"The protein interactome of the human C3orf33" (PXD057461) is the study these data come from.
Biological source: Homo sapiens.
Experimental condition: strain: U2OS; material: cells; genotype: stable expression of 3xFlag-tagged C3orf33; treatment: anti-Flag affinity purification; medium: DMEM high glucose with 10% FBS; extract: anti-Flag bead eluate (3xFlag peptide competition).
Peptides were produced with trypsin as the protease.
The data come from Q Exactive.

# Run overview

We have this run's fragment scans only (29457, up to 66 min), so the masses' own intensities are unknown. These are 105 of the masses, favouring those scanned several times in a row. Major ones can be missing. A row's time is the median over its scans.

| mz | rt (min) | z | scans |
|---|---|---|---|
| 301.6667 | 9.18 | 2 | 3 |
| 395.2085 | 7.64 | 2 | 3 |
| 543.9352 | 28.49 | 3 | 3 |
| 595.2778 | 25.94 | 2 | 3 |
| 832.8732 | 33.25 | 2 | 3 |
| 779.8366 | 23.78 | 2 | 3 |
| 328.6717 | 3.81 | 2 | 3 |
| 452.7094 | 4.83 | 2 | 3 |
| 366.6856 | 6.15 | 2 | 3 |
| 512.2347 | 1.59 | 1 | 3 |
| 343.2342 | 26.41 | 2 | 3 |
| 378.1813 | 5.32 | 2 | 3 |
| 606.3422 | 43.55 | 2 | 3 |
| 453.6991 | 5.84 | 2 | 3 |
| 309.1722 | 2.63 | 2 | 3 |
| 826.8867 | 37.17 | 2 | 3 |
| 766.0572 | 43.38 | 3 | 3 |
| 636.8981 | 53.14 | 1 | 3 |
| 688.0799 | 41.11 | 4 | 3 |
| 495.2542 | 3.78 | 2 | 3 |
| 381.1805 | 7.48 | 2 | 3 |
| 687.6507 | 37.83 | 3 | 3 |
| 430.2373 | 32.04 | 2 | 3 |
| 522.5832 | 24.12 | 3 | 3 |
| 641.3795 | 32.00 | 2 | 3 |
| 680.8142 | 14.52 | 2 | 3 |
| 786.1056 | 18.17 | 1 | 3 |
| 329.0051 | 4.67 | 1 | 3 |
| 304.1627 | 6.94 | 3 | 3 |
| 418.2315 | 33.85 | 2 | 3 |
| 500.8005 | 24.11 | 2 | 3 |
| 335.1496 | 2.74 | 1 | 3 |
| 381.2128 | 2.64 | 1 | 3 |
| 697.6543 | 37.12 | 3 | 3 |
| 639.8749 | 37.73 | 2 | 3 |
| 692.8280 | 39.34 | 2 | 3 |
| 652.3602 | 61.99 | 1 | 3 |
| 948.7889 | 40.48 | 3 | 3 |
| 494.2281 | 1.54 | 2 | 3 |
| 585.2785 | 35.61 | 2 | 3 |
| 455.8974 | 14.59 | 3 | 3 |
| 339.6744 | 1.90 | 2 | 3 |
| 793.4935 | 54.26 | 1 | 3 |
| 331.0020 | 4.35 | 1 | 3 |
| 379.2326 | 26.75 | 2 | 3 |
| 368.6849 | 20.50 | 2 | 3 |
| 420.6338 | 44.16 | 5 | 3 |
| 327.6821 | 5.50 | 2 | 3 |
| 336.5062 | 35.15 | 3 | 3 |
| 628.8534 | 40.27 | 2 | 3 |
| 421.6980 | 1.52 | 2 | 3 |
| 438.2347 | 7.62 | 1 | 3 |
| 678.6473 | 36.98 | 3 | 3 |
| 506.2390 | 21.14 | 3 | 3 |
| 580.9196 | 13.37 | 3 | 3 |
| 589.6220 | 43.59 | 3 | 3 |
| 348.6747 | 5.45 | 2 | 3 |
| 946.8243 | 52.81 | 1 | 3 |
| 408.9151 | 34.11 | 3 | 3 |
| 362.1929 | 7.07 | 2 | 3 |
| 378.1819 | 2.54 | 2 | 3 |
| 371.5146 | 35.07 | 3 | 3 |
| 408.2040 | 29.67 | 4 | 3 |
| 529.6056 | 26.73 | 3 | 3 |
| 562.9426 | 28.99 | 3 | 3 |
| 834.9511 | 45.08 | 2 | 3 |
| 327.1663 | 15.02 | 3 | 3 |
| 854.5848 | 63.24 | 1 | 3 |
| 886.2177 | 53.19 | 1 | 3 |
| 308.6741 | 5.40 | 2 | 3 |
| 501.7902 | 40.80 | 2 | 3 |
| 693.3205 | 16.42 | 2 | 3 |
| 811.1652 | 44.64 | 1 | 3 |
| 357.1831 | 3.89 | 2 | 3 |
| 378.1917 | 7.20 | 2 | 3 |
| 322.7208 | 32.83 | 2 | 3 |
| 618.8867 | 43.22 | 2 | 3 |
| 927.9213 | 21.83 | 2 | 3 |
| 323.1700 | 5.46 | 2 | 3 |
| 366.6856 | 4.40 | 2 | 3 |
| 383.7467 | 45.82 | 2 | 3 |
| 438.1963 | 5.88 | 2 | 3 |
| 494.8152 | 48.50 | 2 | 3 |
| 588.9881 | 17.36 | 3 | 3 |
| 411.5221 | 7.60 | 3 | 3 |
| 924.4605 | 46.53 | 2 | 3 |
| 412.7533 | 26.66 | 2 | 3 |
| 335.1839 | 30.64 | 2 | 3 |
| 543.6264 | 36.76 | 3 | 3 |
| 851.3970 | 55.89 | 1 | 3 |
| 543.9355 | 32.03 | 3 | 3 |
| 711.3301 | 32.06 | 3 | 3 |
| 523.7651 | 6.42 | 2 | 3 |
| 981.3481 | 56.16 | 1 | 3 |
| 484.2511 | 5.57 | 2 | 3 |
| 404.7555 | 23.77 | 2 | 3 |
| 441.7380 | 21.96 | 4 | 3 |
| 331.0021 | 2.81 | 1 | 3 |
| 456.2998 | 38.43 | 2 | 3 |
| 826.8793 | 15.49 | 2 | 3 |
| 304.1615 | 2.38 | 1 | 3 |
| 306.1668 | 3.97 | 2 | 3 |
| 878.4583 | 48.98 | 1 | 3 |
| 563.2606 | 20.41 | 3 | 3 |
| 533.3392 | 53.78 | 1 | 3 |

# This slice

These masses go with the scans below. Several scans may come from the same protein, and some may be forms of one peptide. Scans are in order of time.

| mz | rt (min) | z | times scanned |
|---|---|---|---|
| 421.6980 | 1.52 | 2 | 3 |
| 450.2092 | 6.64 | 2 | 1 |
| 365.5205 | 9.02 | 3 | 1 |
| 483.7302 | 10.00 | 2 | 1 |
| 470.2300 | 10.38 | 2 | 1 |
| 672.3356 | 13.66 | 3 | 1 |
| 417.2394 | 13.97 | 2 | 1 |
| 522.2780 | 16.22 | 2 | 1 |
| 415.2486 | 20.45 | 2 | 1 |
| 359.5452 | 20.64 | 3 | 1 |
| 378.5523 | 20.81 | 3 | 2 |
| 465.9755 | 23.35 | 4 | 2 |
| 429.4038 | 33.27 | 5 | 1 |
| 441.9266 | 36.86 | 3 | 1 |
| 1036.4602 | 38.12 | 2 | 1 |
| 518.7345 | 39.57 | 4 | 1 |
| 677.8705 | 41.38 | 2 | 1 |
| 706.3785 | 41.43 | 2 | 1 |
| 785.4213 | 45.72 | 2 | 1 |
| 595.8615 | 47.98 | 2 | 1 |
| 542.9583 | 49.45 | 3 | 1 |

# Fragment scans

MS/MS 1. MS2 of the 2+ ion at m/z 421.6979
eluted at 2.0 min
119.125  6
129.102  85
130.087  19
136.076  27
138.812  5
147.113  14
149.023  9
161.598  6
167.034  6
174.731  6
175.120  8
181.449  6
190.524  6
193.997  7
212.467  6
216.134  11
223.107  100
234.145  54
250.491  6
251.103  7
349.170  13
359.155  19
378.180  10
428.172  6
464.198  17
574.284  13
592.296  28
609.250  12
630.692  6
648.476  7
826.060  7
Peptide call: SYKDDSK
Posterior probability: 0.99
Protein: Bcl-2-associated transcription factor 1 (BCLAF1, Q9NYF8)
Annotated peaks: 147.11 (y1); 234.15 (y2); 349.17 (y3); 464.20 (y4); 592.30 (y5); 378.18 (y6 2+); 251.10 (b2); 609.25 (b5); 129.10 (y1-H2O); 130.09 (y1-NH3); 216.13 (y2-H2O); 574.28 (y5-H2O); 223.11 (a2); 359.16 (internal KDD); 136.08 (Imm-Y)

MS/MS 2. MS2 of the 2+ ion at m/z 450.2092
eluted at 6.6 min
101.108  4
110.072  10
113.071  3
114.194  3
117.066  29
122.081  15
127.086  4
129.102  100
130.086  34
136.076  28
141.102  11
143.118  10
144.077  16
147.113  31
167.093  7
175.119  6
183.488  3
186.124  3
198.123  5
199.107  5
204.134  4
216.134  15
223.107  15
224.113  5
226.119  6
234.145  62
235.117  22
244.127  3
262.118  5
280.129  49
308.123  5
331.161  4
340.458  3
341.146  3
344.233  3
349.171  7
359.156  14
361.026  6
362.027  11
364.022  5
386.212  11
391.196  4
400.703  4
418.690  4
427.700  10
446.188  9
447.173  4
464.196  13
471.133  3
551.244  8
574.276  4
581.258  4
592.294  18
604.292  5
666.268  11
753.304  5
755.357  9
Against scan 1, this peptide measures about 57.02 Da heavier. Recurring here: scan 1's y1, y2, y3, y4 and y5. Shifted by that mass: that scan's b2 to 308.12, b5 to 666.27.
Peptide call: [Carbamidomethyl]-SYKDDSK
Posterior probability: 0.90
Protein: Bcl-2-associated transcription factor 1 (BCLAF1, Q9NYF8)
Annotated peaks: 147.11 (y1); 234.15 (y2); 349.17 (y3); 464.20 (y4); 592.29 (y5); 755.36 (y6); 308.12 (b2); 551.24 (b4); 666.27 (b5); 753.30 (b6); 129.10 (y1-H2O); 130.09 (y1-NH3); 216.13 (y2-H2O); 331.16 (y3-H2O); 446.19 (y4-H2O); 447.17 (y4-NH3); 574.28 (y5-H2O); 117.07 (a1); 280.13 (a2); 244.13 (internal KD); 359.16 (internal KDD); 101.11 (Imm-K); 136.08 (Imm-Y)

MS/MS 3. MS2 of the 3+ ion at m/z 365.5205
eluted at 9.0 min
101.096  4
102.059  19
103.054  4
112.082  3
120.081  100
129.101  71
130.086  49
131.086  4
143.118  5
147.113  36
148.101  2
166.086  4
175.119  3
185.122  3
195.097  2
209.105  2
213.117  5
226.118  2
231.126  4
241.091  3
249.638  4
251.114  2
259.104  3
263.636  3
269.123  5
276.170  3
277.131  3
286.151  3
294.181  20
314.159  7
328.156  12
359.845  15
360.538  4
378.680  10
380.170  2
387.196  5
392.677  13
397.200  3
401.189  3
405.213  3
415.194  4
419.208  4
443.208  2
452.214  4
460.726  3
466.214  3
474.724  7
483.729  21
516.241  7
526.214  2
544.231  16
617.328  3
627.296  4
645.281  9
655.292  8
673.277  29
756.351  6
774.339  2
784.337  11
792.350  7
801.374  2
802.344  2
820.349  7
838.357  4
Peptide call: KEREEEFK
Posterior probability: 0.98
Protein: Bcl-2-associated transcription factor 1 (BCLAF1, Q9NYF8)
Annotated peaks: 147.11 (y1); 294.18 (y2); 419.21 (y6 2+); 483.73 (y7 2+); 801.37 (b6); 401.19 (b6 2+); 474.72 (b7 2+); 129.10 (y1-H2O); 130.09 (y1-NH3); 276.17 (y2-H2O); 405.21 (y3-H2O); 263.64 (b4-NH3 2+); 328.16 (b5-NH3 2+); 392.68 (b6-NH3 2+); 466.21 (b7-NH3 2+); 359.85 (precursor-NH3 3+); 286.15 (internal ER); 415.19 (internal ERE); 120.08 (Imm-F)

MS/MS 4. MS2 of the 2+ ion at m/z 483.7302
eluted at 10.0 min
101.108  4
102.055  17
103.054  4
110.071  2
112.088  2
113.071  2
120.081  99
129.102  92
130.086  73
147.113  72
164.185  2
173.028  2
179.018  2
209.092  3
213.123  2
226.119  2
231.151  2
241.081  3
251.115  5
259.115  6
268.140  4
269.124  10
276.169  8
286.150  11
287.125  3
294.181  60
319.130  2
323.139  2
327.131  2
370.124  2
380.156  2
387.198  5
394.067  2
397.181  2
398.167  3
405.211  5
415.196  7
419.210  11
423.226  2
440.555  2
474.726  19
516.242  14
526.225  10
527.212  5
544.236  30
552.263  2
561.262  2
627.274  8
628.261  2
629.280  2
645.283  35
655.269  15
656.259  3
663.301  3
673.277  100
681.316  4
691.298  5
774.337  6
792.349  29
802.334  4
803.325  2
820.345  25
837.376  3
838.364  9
Against scan 3, this peptide measures about 128.09 Da lighter. Shared peaks include that scan's y1, y2 and y6 2+. Moved by the same mass: that scan's b6 to 673.28 (b5 here).
Peptide call: EREEEFK
Posterior probability: 0.99
Protein: Bcl-2-associated transcription factor 1 (BCLAF1, Q9NYF8)
Annotated peaks: 147.11 (y1); 294.18 (y2); 423.23 (y3); 552.26 (y4); 681.32 (y5); 419.21 (y6 2+); 286.15 (b2); 415.20 (b3); 544.24 (b4); 673.28 (b5); 820.35 (b6); 129.10 (y1-H2O); 130.09 (y1-NH3); 276.17 (y2-H2O); 405.21 (y3-H2O); 663.30 (y5-H2O); 268.14 (b2-H2O); 269.12 (b2-NH3); 397.18 (b3-H2O); 398.17 (b3-NH3); 526.23 (b4-H2O); 527.21 (b4-NH3); 655.27 (b5-H2O); 656.26 (b5-NH3); 802.33 (b6-H2O); 803.33 (b6-NH3); 102.06 (a1); 387.20 (a3); 516.24 (a4); 645.28 (a5); 792.35 (a6); 474.73 (precursor-H2O 2+); 101.11 (Imm-K); 112.09 (Imm-R-NH3); 120.08 (Imm-F)

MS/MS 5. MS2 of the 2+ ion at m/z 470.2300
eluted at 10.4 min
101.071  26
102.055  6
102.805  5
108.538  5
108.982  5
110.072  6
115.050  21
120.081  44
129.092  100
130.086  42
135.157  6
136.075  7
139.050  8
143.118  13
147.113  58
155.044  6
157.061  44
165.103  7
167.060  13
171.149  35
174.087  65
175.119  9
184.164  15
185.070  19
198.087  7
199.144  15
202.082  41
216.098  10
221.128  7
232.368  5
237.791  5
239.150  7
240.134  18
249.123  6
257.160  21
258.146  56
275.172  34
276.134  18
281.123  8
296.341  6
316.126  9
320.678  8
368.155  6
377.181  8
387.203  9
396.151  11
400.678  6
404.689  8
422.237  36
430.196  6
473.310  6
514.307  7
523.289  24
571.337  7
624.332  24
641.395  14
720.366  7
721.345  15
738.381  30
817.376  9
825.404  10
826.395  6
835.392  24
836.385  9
Peptide call: NSNTTFQK
Posterior probability: 0.99
Protein: Bcl-2-associated transcription factor 1 (BCLAF1, Q9NYF8)
Annotated peaks: 147.11 (y1); 275.17 (y2); 422.24 (y3); 523.29 (y4); 624.33 (y5); 738.38 (y6); 825.40 (y7); 202.08 (b2); 316.13 (b3); 130.09 (y1-NH3); 257.16 (y2-H2O); 258.15 (y2-NH3); 720.37 (y6-H2O); 721.35 (y6-NH3); 404.69 (y7-NH3 2+); 174.09 (a2); 198.09 (internal NT-H2O); 216.10 (internal NT); 221.13 (internal TF-CO); 249.12 (internal TF); 276.13 (internal FQ); 377.18 (internal TFQ); 101.07 (Imm-Q); 120.08 (Imm-F)

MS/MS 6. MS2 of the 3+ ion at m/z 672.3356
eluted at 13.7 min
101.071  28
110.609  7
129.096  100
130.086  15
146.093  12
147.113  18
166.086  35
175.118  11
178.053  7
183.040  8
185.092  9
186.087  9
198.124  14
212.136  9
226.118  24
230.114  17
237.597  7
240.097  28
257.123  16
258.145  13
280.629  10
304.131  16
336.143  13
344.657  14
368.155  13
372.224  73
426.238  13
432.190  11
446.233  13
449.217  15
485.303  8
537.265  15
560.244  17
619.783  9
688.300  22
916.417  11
Peptide call: [Carbamidomethyl]-VM[Oxidation]QQQQQTTQQQLPQK
Posterior probability: 0.40
Protein: Splicing factor 3A subunit 1 (SF3A1, Q15459), if the peptide is right
Annotated peaks: 147.11 (y1); 372.22 (y3); 485.30 (y4); 304.13 (b2); 432.19 (b3); 560.24 (b4); 688.30 (b5); 130.09 (y1-NH3); 258.15 (y2-NH3); 101.07 (Imm-Q)

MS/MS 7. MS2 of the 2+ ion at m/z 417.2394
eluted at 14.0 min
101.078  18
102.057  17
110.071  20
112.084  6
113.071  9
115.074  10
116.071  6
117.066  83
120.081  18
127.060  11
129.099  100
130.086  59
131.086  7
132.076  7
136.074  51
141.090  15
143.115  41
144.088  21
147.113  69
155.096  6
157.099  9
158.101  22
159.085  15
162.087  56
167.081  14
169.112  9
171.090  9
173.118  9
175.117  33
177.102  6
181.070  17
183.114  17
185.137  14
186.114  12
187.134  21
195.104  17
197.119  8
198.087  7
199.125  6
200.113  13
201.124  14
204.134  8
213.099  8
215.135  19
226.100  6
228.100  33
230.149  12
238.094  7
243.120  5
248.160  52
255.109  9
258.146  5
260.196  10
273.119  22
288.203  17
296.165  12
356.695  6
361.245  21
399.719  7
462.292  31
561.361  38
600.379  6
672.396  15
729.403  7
Peptide call: [Carbamidomethyl]-SQVTLTK
Posterior probability: 0.75
Protein: Protein SON (SON, P18583), if the peptide is right
Annotated peaks: 147.11 (y1); 248.16 (y2); 361.25 (y3); 462.29 (y4); 561.36 (y5); 273.12 (b2); 130.09 (y1-NH3); 230.15 (y2-H2O); 672.40 (y6-NH3); 255.11 (b2-H2O); 117.07 (a1)

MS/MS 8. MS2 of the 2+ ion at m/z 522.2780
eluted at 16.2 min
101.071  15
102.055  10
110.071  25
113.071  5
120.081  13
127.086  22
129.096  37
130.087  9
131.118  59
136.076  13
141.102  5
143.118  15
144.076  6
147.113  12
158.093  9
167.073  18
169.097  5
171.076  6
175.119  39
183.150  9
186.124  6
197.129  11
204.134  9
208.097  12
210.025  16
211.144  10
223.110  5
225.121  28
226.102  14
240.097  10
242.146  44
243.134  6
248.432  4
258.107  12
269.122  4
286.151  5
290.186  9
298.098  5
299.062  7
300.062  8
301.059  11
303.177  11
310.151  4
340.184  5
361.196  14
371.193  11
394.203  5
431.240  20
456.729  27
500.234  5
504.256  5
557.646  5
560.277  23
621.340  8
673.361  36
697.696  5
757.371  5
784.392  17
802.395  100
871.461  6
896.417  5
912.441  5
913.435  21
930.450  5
Peptide call: LQELEQQR
Posterior probability: 0.99
Protein: A-kinase anchor protein 17A (AKAP17A, Q02040)
Annotated peaks: 175.12 (y1); 303.18 (y2); 431.24 (y3); 560.28 (y4); 673.36 (y5); 802.40 (y6); 930.45 (y7); 242.15 (b2); 371.19 (b3); 158.09 (y1-NH3); 286.15 (y2-NH3); 784.39 (y6-H2O); 912.44 (y7-H2O); 913.44 (y7-NH3); 456.73 (y7-H2O 2+); 225.12 (b2-NH3); 240.10 (internal QE-H2O); 243.13 (internal EL); 258.11 (internal QE); 500.23 (internal QELE); 101.07 (Imm-Q); 102.06 (Imm-E)

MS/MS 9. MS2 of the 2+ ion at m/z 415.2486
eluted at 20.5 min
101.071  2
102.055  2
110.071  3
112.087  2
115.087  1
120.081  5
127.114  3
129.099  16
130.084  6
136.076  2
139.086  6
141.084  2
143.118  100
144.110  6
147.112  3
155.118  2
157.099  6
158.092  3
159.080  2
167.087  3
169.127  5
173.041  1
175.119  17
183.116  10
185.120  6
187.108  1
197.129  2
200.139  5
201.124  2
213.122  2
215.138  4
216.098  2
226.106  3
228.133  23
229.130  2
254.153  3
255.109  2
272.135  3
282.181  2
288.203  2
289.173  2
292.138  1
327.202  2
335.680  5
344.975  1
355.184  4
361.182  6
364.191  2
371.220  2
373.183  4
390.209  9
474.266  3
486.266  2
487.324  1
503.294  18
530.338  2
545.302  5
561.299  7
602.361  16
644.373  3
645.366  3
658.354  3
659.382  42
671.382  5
Peptide call: unassigned

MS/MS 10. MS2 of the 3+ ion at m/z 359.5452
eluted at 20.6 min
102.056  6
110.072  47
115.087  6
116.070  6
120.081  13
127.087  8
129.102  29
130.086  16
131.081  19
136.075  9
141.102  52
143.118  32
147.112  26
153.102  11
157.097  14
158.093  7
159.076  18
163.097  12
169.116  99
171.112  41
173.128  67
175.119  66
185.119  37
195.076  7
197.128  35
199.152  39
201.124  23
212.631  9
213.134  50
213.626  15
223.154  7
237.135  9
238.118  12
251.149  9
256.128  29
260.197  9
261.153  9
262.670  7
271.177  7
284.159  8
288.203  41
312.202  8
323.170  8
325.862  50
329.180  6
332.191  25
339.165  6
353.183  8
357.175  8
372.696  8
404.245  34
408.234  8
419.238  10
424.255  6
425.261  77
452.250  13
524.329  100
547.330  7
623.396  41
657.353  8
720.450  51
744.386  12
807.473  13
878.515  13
Peptide call: TPASPVVHIR
Posterior probability: 0.99
Protein: Heterogeneous nuclear ribonucleoprotein L (HNRNPL, P14866)
Annotated peaks: 175.12 (y1); 288.20 (y2); 425.26 (y3); 213.13 (y3 2+); 524.33 (y4); 262.67 (y4 2+); 623.40 (y5); 312.20 (y5 2+); 720.45 (y6); 404.25 (y7 2+); 878.52 (y8); 325.86 (y9 3+); 357.18 (b4); 158.09 (y1-NH3); 271.18 (y2-NH3); 408.23 (y3-NH3); 339.17 (b4-H2O); 171.11 (a2); 329.18 (a4); 131.08 (internal AS-CO); 159.08 (internal AS); 197.13 (internal PV); 223.15 (internal HI-CO); 237.14 (internal VH); 238.12 (internal PAS-H2O); 251.15 (internal HI); 256.13 (internal PAS); 284.16 (internal SPV); 353.18 (internal PASP); 452.25 (internal PASPV); 110.07 (Imm-H)

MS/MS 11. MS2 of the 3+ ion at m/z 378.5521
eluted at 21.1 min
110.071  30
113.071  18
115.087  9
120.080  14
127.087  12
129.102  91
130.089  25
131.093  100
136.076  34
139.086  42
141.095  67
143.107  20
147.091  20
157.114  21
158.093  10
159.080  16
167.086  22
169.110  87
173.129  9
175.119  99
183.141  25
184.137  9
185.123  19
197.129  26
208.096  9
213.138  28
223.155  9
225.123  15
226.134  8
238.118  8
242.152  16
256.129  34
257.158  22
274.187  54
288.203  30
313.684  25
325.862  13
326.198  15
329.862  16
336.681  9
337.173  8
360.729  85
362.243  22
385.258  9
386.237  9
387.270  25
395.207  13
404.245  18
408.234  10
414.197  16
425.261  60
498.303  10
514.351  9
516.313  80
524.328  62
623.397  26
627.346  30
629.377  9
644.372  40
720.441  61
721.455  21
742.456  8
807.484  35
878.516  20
Against scan 10, this peptide measures about 57.02 Da heavier. The peaks in common include scan 10's y1, y2, y3, y4, y5, y7 2+, y8 and y9 3+. Shifted by that mass: that scan's b4 to 414.20.
Peptide call: [Carbamidomethyl]-TPASPVVHIR
Posterior probability: 0.70
Protein: Heterogeneous nuclear ribonucleoprotein L (HNRNPL, P14866), if the peptide is right
Annotated peaks: 175.12 (y1); 288.20 (y2); 425.26 (y3); 524.33 (y4); 623.40 (y5); 360.73 (y6 2+); 807.48 (y7); 404.25 (y7 2+); 878.52 (y8); 325.86 (y9 3+); 256.13 (b2); 414.20 (b4); 158.09 (y1-NH3); 408.23 (y3-NH3); 238.12 (b2-H2O); 110.07 (Imm-H); 326.20 (y9 3+ isotope)

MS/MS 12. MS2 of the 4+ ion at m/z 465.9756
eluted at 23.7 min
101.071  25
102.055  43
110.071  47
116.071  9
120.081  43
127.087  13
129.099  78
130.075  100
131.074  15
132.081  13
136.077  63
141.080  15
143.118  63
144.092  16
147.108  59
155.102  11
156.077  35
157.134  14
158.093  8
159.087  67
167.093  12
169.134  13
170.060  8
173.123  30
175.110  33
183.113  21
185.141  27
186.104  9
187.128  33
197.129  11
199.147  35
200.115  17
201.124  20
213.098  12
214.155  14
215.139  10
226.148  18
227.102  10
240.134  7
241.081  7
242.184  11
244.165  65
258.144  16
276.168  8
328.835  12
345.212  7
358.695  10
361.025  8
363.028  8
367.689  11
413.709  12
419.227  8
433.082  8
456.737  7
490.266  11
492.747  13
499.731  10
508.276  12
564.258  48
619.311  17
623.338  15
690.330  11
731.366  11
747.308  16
Peptide call: unidentified

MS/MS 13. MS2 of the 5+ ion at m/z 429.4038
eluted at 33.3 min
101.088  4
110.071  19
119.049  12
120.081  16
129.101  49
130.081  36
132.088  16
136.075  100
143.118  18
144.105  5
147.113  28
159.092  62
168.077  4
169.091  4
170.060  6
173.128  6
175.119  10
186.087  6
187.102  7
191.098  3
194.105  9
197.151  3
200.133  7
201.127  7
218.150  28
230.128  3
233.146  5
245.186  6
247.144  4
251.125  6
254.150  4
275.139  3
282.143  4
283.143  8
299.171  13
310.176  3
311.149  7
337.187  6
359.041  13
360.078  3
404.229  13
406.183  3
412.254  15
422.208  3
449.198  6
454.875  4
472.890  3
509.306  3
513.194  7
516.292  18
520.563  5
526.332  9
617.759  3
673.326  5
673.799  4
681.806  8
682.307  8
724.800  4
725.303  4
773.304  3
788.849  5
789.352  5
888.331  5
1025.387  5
Peptide call: KYFLHDDRDDGVDYWAK
Posterior probability: 0.90
Protein: Bcl-2-associated transcription factor 1 (BCLAF1, Q9NYF8)
Annotated peaks: 147.11 (y1); 218.15 (y2); 404.23 (y3); 681.81 (b11 2+); 454.88 (b11 3+); 788.85 (b13 2+); 129.10 (y1-H2O); 194.11 (y3-NH3 2+); 275.14 (b2-NH3); 422.21 (b3-NH3); 110.07 (Imm-H); 120.08 (Imm-F); 136.08 (Imm-Y); 159.09 (Imm-W); 682.31 (b11 2+ isotope); 789.35 (b13 2+ isotope)

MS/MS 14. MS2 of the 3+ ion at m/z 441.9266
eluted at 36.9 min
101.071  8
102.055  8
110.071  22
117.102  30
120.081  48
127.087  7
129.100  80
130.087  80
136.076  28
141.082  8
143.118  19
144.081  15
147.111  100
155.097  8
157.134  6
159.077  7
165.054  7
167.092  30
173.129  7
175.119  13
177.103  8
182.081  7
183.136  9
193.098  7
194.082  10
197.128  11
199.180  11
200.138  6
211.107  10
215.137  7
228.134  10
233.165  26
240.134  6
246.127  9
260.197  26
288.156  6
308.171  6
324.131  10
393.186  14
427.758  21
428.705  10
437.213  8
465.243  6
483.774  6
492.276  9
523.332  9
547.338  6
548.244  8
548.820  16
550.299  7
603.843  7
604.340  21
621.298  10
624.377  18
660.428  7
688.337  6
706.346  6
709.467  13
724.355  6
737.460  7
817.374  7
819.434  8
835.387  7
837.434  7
Peptide call: VQIEH[Carbamidomethyl]ISSLIK
Posterior probability: 0.75
Protein: 26S proteasome non-ATPase regulatory subunit 11 (PSMD11, O00231), if the peptide is right
Annotated peaks: 147.11 (y1); 260.20 (y2); 547.34 (y5); 660.43 (y6); 427.76 (y7 2+); 492.28 (y8 2+); 548.82 (y9 2+); 228.13 (b2); 129.10 (y1-H2O); 130.09 (y1-NH3); 603.84 (y10-H2O 2+); 604.34 (y10-NH3 2+); 211.11 (b2-NH3); 200.14 (a2); 288.16 (internal ISS); 437.21 (internal IEH[Carbamidomethyl]); 550.30 (internal IEH[Carbamidomethyl]I); 101.07 (Imm-Q); 102.06 (Imm-E); 110.07 (Imm-H)

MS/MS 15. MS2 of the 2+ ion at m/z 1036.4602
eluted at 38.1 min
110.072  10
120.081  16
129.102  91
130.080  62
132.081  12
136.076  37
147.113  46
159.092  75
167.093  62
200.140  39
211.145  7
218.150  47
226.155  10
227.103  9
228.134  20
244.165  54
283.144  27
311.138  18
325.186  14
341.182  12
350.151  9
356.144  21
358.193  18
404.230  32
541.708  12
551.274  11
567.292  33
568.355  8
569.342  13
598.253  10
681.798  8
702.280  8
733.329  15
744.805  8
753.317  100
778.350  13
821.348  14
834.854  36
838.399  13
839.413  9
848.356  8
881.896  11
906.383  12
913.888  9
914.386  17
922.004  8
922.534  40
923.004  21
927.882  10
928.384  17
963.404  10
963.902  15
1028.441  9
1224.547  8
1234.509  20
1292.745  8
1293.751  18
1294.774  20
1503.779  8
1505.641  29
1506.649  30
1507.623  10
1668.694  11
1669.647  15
Compared with scan 13, this peptide measures about 71.08 Da lighter. Recurring here: scan 13's y1, y2 and y3. Shifted by that mass, divided by the ion's charge: that scan's b13 2+ to 753.32 (b12 2+ here).
Peptide call: YFLH[Carbamidomethyl]DDRDDGVDYWAK
Posterior probability: 0.65
Protein: Bcl-2-associated transcription factor 1 (BCLAF1, Q9NYF8), if the peptide is right
Annotated peaks: 147.11 (y1); 218.15 (y2); 404.23 (y3); 567.29 (y4); 838.40 (y7); 1224.55 (y10); 311.14 (b2); 733.33 (b5); 848.36 (b6); 1234.51 (b9); 1505.64 (b12); 753.32 (b12 2+); 1668.69 (b13); 834.85 (b13 2+); 927.88 (b14 2+); 963.40 (b15 2+); 129.10 (y1-H2O); 200.14 (y2-H2O); 744.81 (b12-NH3 2+); 283.14 (a2); 350.15 (internal YW); 110.07 (Imm-H); 120.08 (Imm-F); 136.08 (Imm-Y); 159.09 (Imm-W); 928.38 (b14 2+ isotope); 963.90 (b15 2+ isotope); 1506.65 (b12 isotope)

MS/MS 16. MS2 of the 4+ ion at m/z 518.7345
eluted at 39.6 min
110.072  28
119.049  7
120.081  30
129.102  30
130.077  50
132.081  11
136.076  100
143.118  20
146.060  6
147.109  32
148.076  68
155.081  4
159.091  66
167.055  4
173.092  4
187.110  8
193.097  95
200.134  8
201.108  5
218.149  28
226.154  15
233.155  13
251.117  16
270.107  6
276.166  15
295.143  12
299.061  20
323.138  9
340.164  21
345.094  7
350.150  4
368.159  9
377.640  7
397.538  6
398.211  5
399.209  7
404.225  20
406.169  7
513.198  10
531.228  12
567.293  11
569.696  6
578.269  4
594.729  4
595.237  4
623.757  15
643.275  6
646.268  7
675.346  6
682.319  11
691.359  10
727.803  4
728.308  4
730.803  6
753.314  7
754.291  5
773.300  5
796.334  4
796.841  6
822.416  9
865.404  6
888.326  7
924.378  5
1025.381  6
Compared with scan 13, this peptide measures about 71.07 Da lighter. The peaks in common include that scan's y2 and y3. Shifted by that mass, divided by the ion's charge: scan 13's b11 2+ to 646.27 (b10 2+ here), b13 2+ to 753.31 (b12 2+ here).
Peptide call: [Carbamidomethyl]-YFLHDDRDDGVDYWAK
Posterior probability: 0.65
Protein: Bcl-2-associated transcription factor 1 (BCLAF1, Q9NYF8), if the peptide is right
Annotated peaks: 218.15 (y2); 404.23 (y3); 567.29 (y4); 682.32 (y5); 727.80 (y12 2+); 796.33 (y13 2+); 531.23 (y13 3+); 368.16 (b2); 646.27 (b10 2+); 753.31 (b12 2+); 129.10 (y1-H2O); 350.15 (b2-H2O); 193.10 (a1); 340.16 (a2); 110.07 (Imm-H); 120.08 (Imm-F); 136.08 (Imm-Y); 159.09 (Imm-W); 728.31 (y12 2+ isotope); 796.84 (y13 2+ isotope)

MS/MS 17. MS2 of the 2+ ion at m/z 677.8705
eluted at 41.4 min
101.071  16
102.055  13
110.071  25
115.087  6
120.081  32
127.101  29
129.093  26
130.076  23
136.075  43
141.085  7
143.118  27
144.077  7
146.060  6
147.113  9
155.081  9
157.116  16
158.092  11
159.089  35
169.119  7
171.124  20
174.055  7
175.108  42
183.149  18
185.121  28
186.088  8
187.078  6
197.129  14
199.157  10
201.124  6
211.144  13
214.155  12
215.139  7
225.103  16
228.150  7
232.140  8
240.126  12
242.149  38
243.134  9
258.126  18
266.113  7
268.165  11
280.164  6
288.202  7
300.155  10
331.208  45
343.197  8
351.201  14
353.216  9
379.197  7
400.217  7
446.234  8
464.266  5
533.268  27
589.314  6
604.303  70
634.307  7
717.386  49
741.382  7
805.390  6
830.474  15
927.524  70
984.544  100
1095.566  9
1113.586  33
Peptide call: AGIEGPLLASDVGR
Posterior probability: 0.99
Protein: Protein SON (SON, P18583)
Annotated peaks: 232.14 (y2); 331.21 (y3); 446.23 (y4); 533.27 (y5); 604.30 (y6); 717.39 (y7); 830.47 (y8); 927.52 (y9); 464.27 (y9 2+); 984.54 (y10); 1113.59 (y11); 242.15 (b3); 158.09 (y1-NH3); 101.07 (a2); 214.16 (a3); 155.08 (internal GP); 183.15 (internal PL-CO); 211.14 (internal PL); 215.14 (internal IE-CO); 243.13 (internal IE); 268.17 (internal GPL); 300.16 (internal GIE); 102.06 (Imm-E)

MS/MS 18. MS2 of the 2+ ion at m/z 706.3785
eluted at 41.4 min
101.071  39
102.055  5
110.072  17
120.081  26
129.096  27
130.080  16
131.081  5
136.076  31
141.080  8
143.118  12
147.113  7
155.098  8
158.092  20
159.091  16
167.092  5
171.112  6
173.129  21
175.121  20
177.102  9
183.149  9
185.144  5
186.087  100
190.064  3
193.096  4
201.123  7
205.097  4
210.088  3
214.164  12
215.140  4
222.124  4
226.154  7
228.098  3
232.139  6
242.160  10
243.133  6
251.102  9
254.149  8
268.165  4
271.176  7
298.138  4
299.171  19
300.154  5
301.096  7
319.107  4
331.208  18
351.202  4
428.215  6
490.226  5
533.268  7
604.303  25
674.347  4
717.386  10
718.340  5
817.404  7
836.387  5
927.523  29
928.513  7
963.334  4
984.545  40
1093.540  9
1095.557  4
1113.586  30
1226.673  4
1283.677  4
Compared with scan 17, this peptide measures about 57.02 Da heavier. Recurring here: that scan's y2, y3, y5, y6, y7, y9, y10 and y11. Shifted by that mass: that scan's b3 to 299.17.
Peptide call: [Carbamidomethyl]-AGIEGPLLASDVGR
Posterior probability: 0.70
Protein: Protein SON (SON, P18583), if the peptide is right
Annotated peaks: 175.12 (y1); 232.14 (y2); 331.21 (y3); 533.27 (y5); 604.30 (y6); 717.39 (y7); 927.52 (y9); 984.55 (y10); 1113.59 (y11); 1226.67 (y12); 186.09 (b2); 299.17 (b3); 428.22 (b4); 101.07 (a1); 158.09 (a2); 271.18 (a3); 143.12 (internal GI-CO); 171.11 (internal GI); 215.14 (internal IE-CO); 243.13 (internal IE); 268.17 (internal GPL); 300.15 (internal GIE); 102.06 (Imm-E)

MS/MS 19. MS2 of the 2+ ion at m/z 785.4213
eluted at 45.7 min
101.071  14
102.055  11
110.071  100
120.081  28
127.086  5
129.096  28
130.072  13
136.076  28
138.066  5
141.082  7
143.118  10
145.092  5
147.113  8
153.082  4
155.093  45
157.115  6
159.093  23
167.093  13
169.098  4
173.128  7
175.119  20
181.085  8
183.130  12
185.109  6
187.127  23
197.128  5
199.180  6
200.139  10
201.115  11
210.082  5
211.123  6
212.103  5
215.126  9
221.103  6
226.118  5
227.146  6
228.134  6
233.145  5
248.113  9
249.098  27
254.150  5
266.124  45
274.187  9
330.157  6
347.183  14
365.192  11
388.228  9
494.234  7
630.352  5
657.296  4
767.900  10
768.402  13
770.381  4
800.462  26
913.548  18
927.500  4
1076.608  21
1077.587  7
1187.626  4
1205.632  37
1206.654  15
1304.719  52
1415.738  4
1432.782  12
Peptide call: HQVEYLGLLENVR
Posterior probability: 0.99
Protein: Unconventional myosin-Id (MYO1D, O94832)
Annotated peaks: 175.12 (y1); 274.19 (y2); 388.23 (y3); 630.35 (y5); 800.46 (y7); 913.55 (y8); 1076.61 (y9); 1304.72 (y11); 1432.78 (y12); 266.12 (b2); 365.19 (b3); 494.23 (b4); 657.30 (b5); 770.38 (b6); 1415.74 (y12-NH3); 248.11 (b2-H2O); 249.10 (b2-NH3); 347.18 (b3-H2O); 200.14 (internal QV-CO); 228.13 (internal QV); 101.07 (Imm-Q); 102.06 (Imm-E); 110.07 (Imm-H); 136.08 (Imm-Y)

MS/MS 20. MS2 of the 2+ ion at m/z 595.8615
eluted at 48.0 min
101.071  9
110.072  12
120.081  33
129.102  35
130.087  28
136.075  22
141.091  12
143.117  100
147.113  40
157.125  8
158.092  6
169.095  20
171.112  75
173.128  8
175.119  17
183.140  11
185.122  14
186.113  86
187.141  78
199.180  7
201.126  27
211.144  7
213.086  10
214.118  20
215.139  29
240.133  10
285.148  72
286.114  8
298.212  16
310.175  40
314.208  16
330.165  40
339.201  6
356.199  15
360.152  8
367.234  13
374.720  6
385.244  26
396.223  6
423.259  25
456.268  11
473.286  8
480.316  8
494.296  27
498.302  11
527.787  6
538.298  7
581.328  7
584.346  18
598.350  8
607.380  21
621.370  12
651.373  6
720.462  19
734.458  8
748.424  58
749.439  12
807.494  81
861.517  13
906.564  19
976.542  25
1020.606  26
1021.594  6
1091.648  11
Peptide call: VANVSLLALYK
Posterior probability: 0.99
Protein: Small ribosomal subunit protein uS12 (RPS23, P62266)
Annotated peaks: 147.11 (y1); 310.18 (y2); 423.26 (y3); 494.30 (y4); 607.38 (y5); 720.46 (y6); 807.49 (y7); 906.56 (y8); 1020.61 (y9); 1091.65 (y10); 171.11 (b2); 129.10 (y1-H2O); 130.09 (y1-NH3); 143.12 (a2); 298.21 (internal LLA); 314.21 (internal SLL); 385.24 (internal SLLA); 136.08 (Imm-Y)

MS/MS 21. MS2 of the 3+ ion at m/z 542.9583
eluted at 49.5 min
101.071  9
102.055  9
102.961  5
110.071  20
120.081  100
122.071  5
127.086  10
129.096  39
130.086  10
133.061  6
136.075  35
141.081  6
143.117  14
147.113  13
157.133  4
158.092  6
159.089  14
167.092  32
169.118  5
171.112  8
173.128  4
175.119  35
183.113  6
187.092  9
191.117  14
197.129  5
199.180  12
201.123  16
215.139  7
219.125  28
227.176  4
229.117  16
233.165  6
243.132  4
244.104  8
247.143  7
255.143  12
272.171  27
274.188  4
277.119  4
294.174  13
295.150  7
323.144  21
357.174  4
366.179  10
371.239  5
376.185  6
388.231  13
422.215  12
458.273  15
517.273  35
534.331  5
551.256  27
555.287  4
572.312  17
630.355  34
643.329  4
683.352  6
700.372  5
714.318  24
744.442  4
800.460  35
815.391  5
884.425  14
Peptide call: [Carbamidomethyl]-HQVEYLGLLENVR
Posterior probability: 0.40
Competing matches: H[Carbamidomethyl]QVEYLGLLENVR, 0.30
The fragments leave the site open.
Protein: Unconventional myosin-Id (MYO1D, O94832), if the peptide is right
Annotated peaks (first sequence): 175.12 (y1); 274.19 (y2); 388.23 (y3); 517.27 (y4); 630.36 (y5); 800.46 (y7); 323.14 (b2); 422.22 (b3); 551.26 (b4); 714.32 (b5); 884.43 (b7); 158.09 (y1-NH3); 167.09 (a1); 295.15 (a2); 357.17 (internal QVE); 101.07 (Imm-Q); 102.06 (Imm-E); 110.07 (Imm-H); 136.08 (Imm-Y)

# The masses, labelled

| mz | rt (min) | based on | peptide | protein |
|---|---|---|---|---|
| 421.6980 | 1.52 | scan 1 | SYKDDSK | BCLAF1 |
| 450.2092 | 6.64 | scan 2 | [Carbamidomethyl]-SYKDDSK | BCLAF1 |
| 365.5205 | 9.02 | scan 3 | KEREEEFK | BCLAF1 |
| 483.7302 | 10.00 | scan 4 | EREEEFK | BCLAF1 |
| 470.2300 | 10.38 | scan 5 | NSNTTFQK | BCLAF1 |
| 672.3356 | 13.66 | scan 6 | [Carbamidomethyl]-VM[Oxidation]QQQQQTTQQQLPQK (only a guess) | SF3A1, if the peptide is right |
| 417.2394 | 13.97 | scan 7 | [Carbamidomethyl]-SQVTLTK (uncertain) | SON, if the peptide is right |
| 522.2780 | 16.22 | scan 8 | LQELEQQR | AKAP17A |
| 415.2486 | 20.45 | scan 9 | not assigned | - |
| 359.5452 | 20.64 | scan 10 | TPASPVVHIR | HNRNPL |
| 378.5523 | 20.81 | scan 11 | [Carbamidomethyl]-TPASPVVHIR (uncertain) | HNRNPL, if the peptide is right |
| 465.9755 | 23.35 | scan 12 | not assigned | - |
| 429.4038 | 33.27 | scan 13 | KYFLHDDRDDGVDYWAK | BCLAF1 |
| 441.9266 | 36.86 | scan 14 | VQIEH[Carbamidomethyl]ISSLIK (uncertain) | PSMD11, if the peptide is right |
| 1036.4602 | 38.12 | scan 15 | YFLH[Carbamidomethyl]DDRDDGVDYWAK (uncertain) | BCLAF1, if the peptide is right |
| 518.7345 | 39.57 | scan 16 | [Carbamidomethyl]-YFLHDDRDDGVDYWAK (uncertain) | BCLAF1, if the peptide is right |
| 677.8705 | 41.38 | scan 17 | AGIEGPLLASDVGR | SON |
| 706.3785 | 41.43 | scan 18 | [Carbamidomethyl]-AGIEGPLLASDVGR (uncertain) | SON, if the peptide is right |
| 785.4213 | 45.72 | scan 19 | HQVEYLGLLENVR | MYO1D |
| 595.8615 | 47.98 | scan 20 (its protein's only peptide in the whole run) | VANVSLLALYK | RPS23 (rests on one peptide) |
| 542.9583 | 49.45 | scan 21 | [Carbamidomethyl]-HQVEYLGLLENVR (only a guess) | MYO1D, if the peptide is right |

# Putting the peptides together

- Scans 1, 2, 3, 4, 5 and 13: 5 peptides of Bcl-2-associated transcription factor 1 (BCLAF1, Q9NYF8). These scans cover residues 735-741, 771-778, 821-828 and 845-861 of its 920 residues. Scans 15 and 16 may belong here too.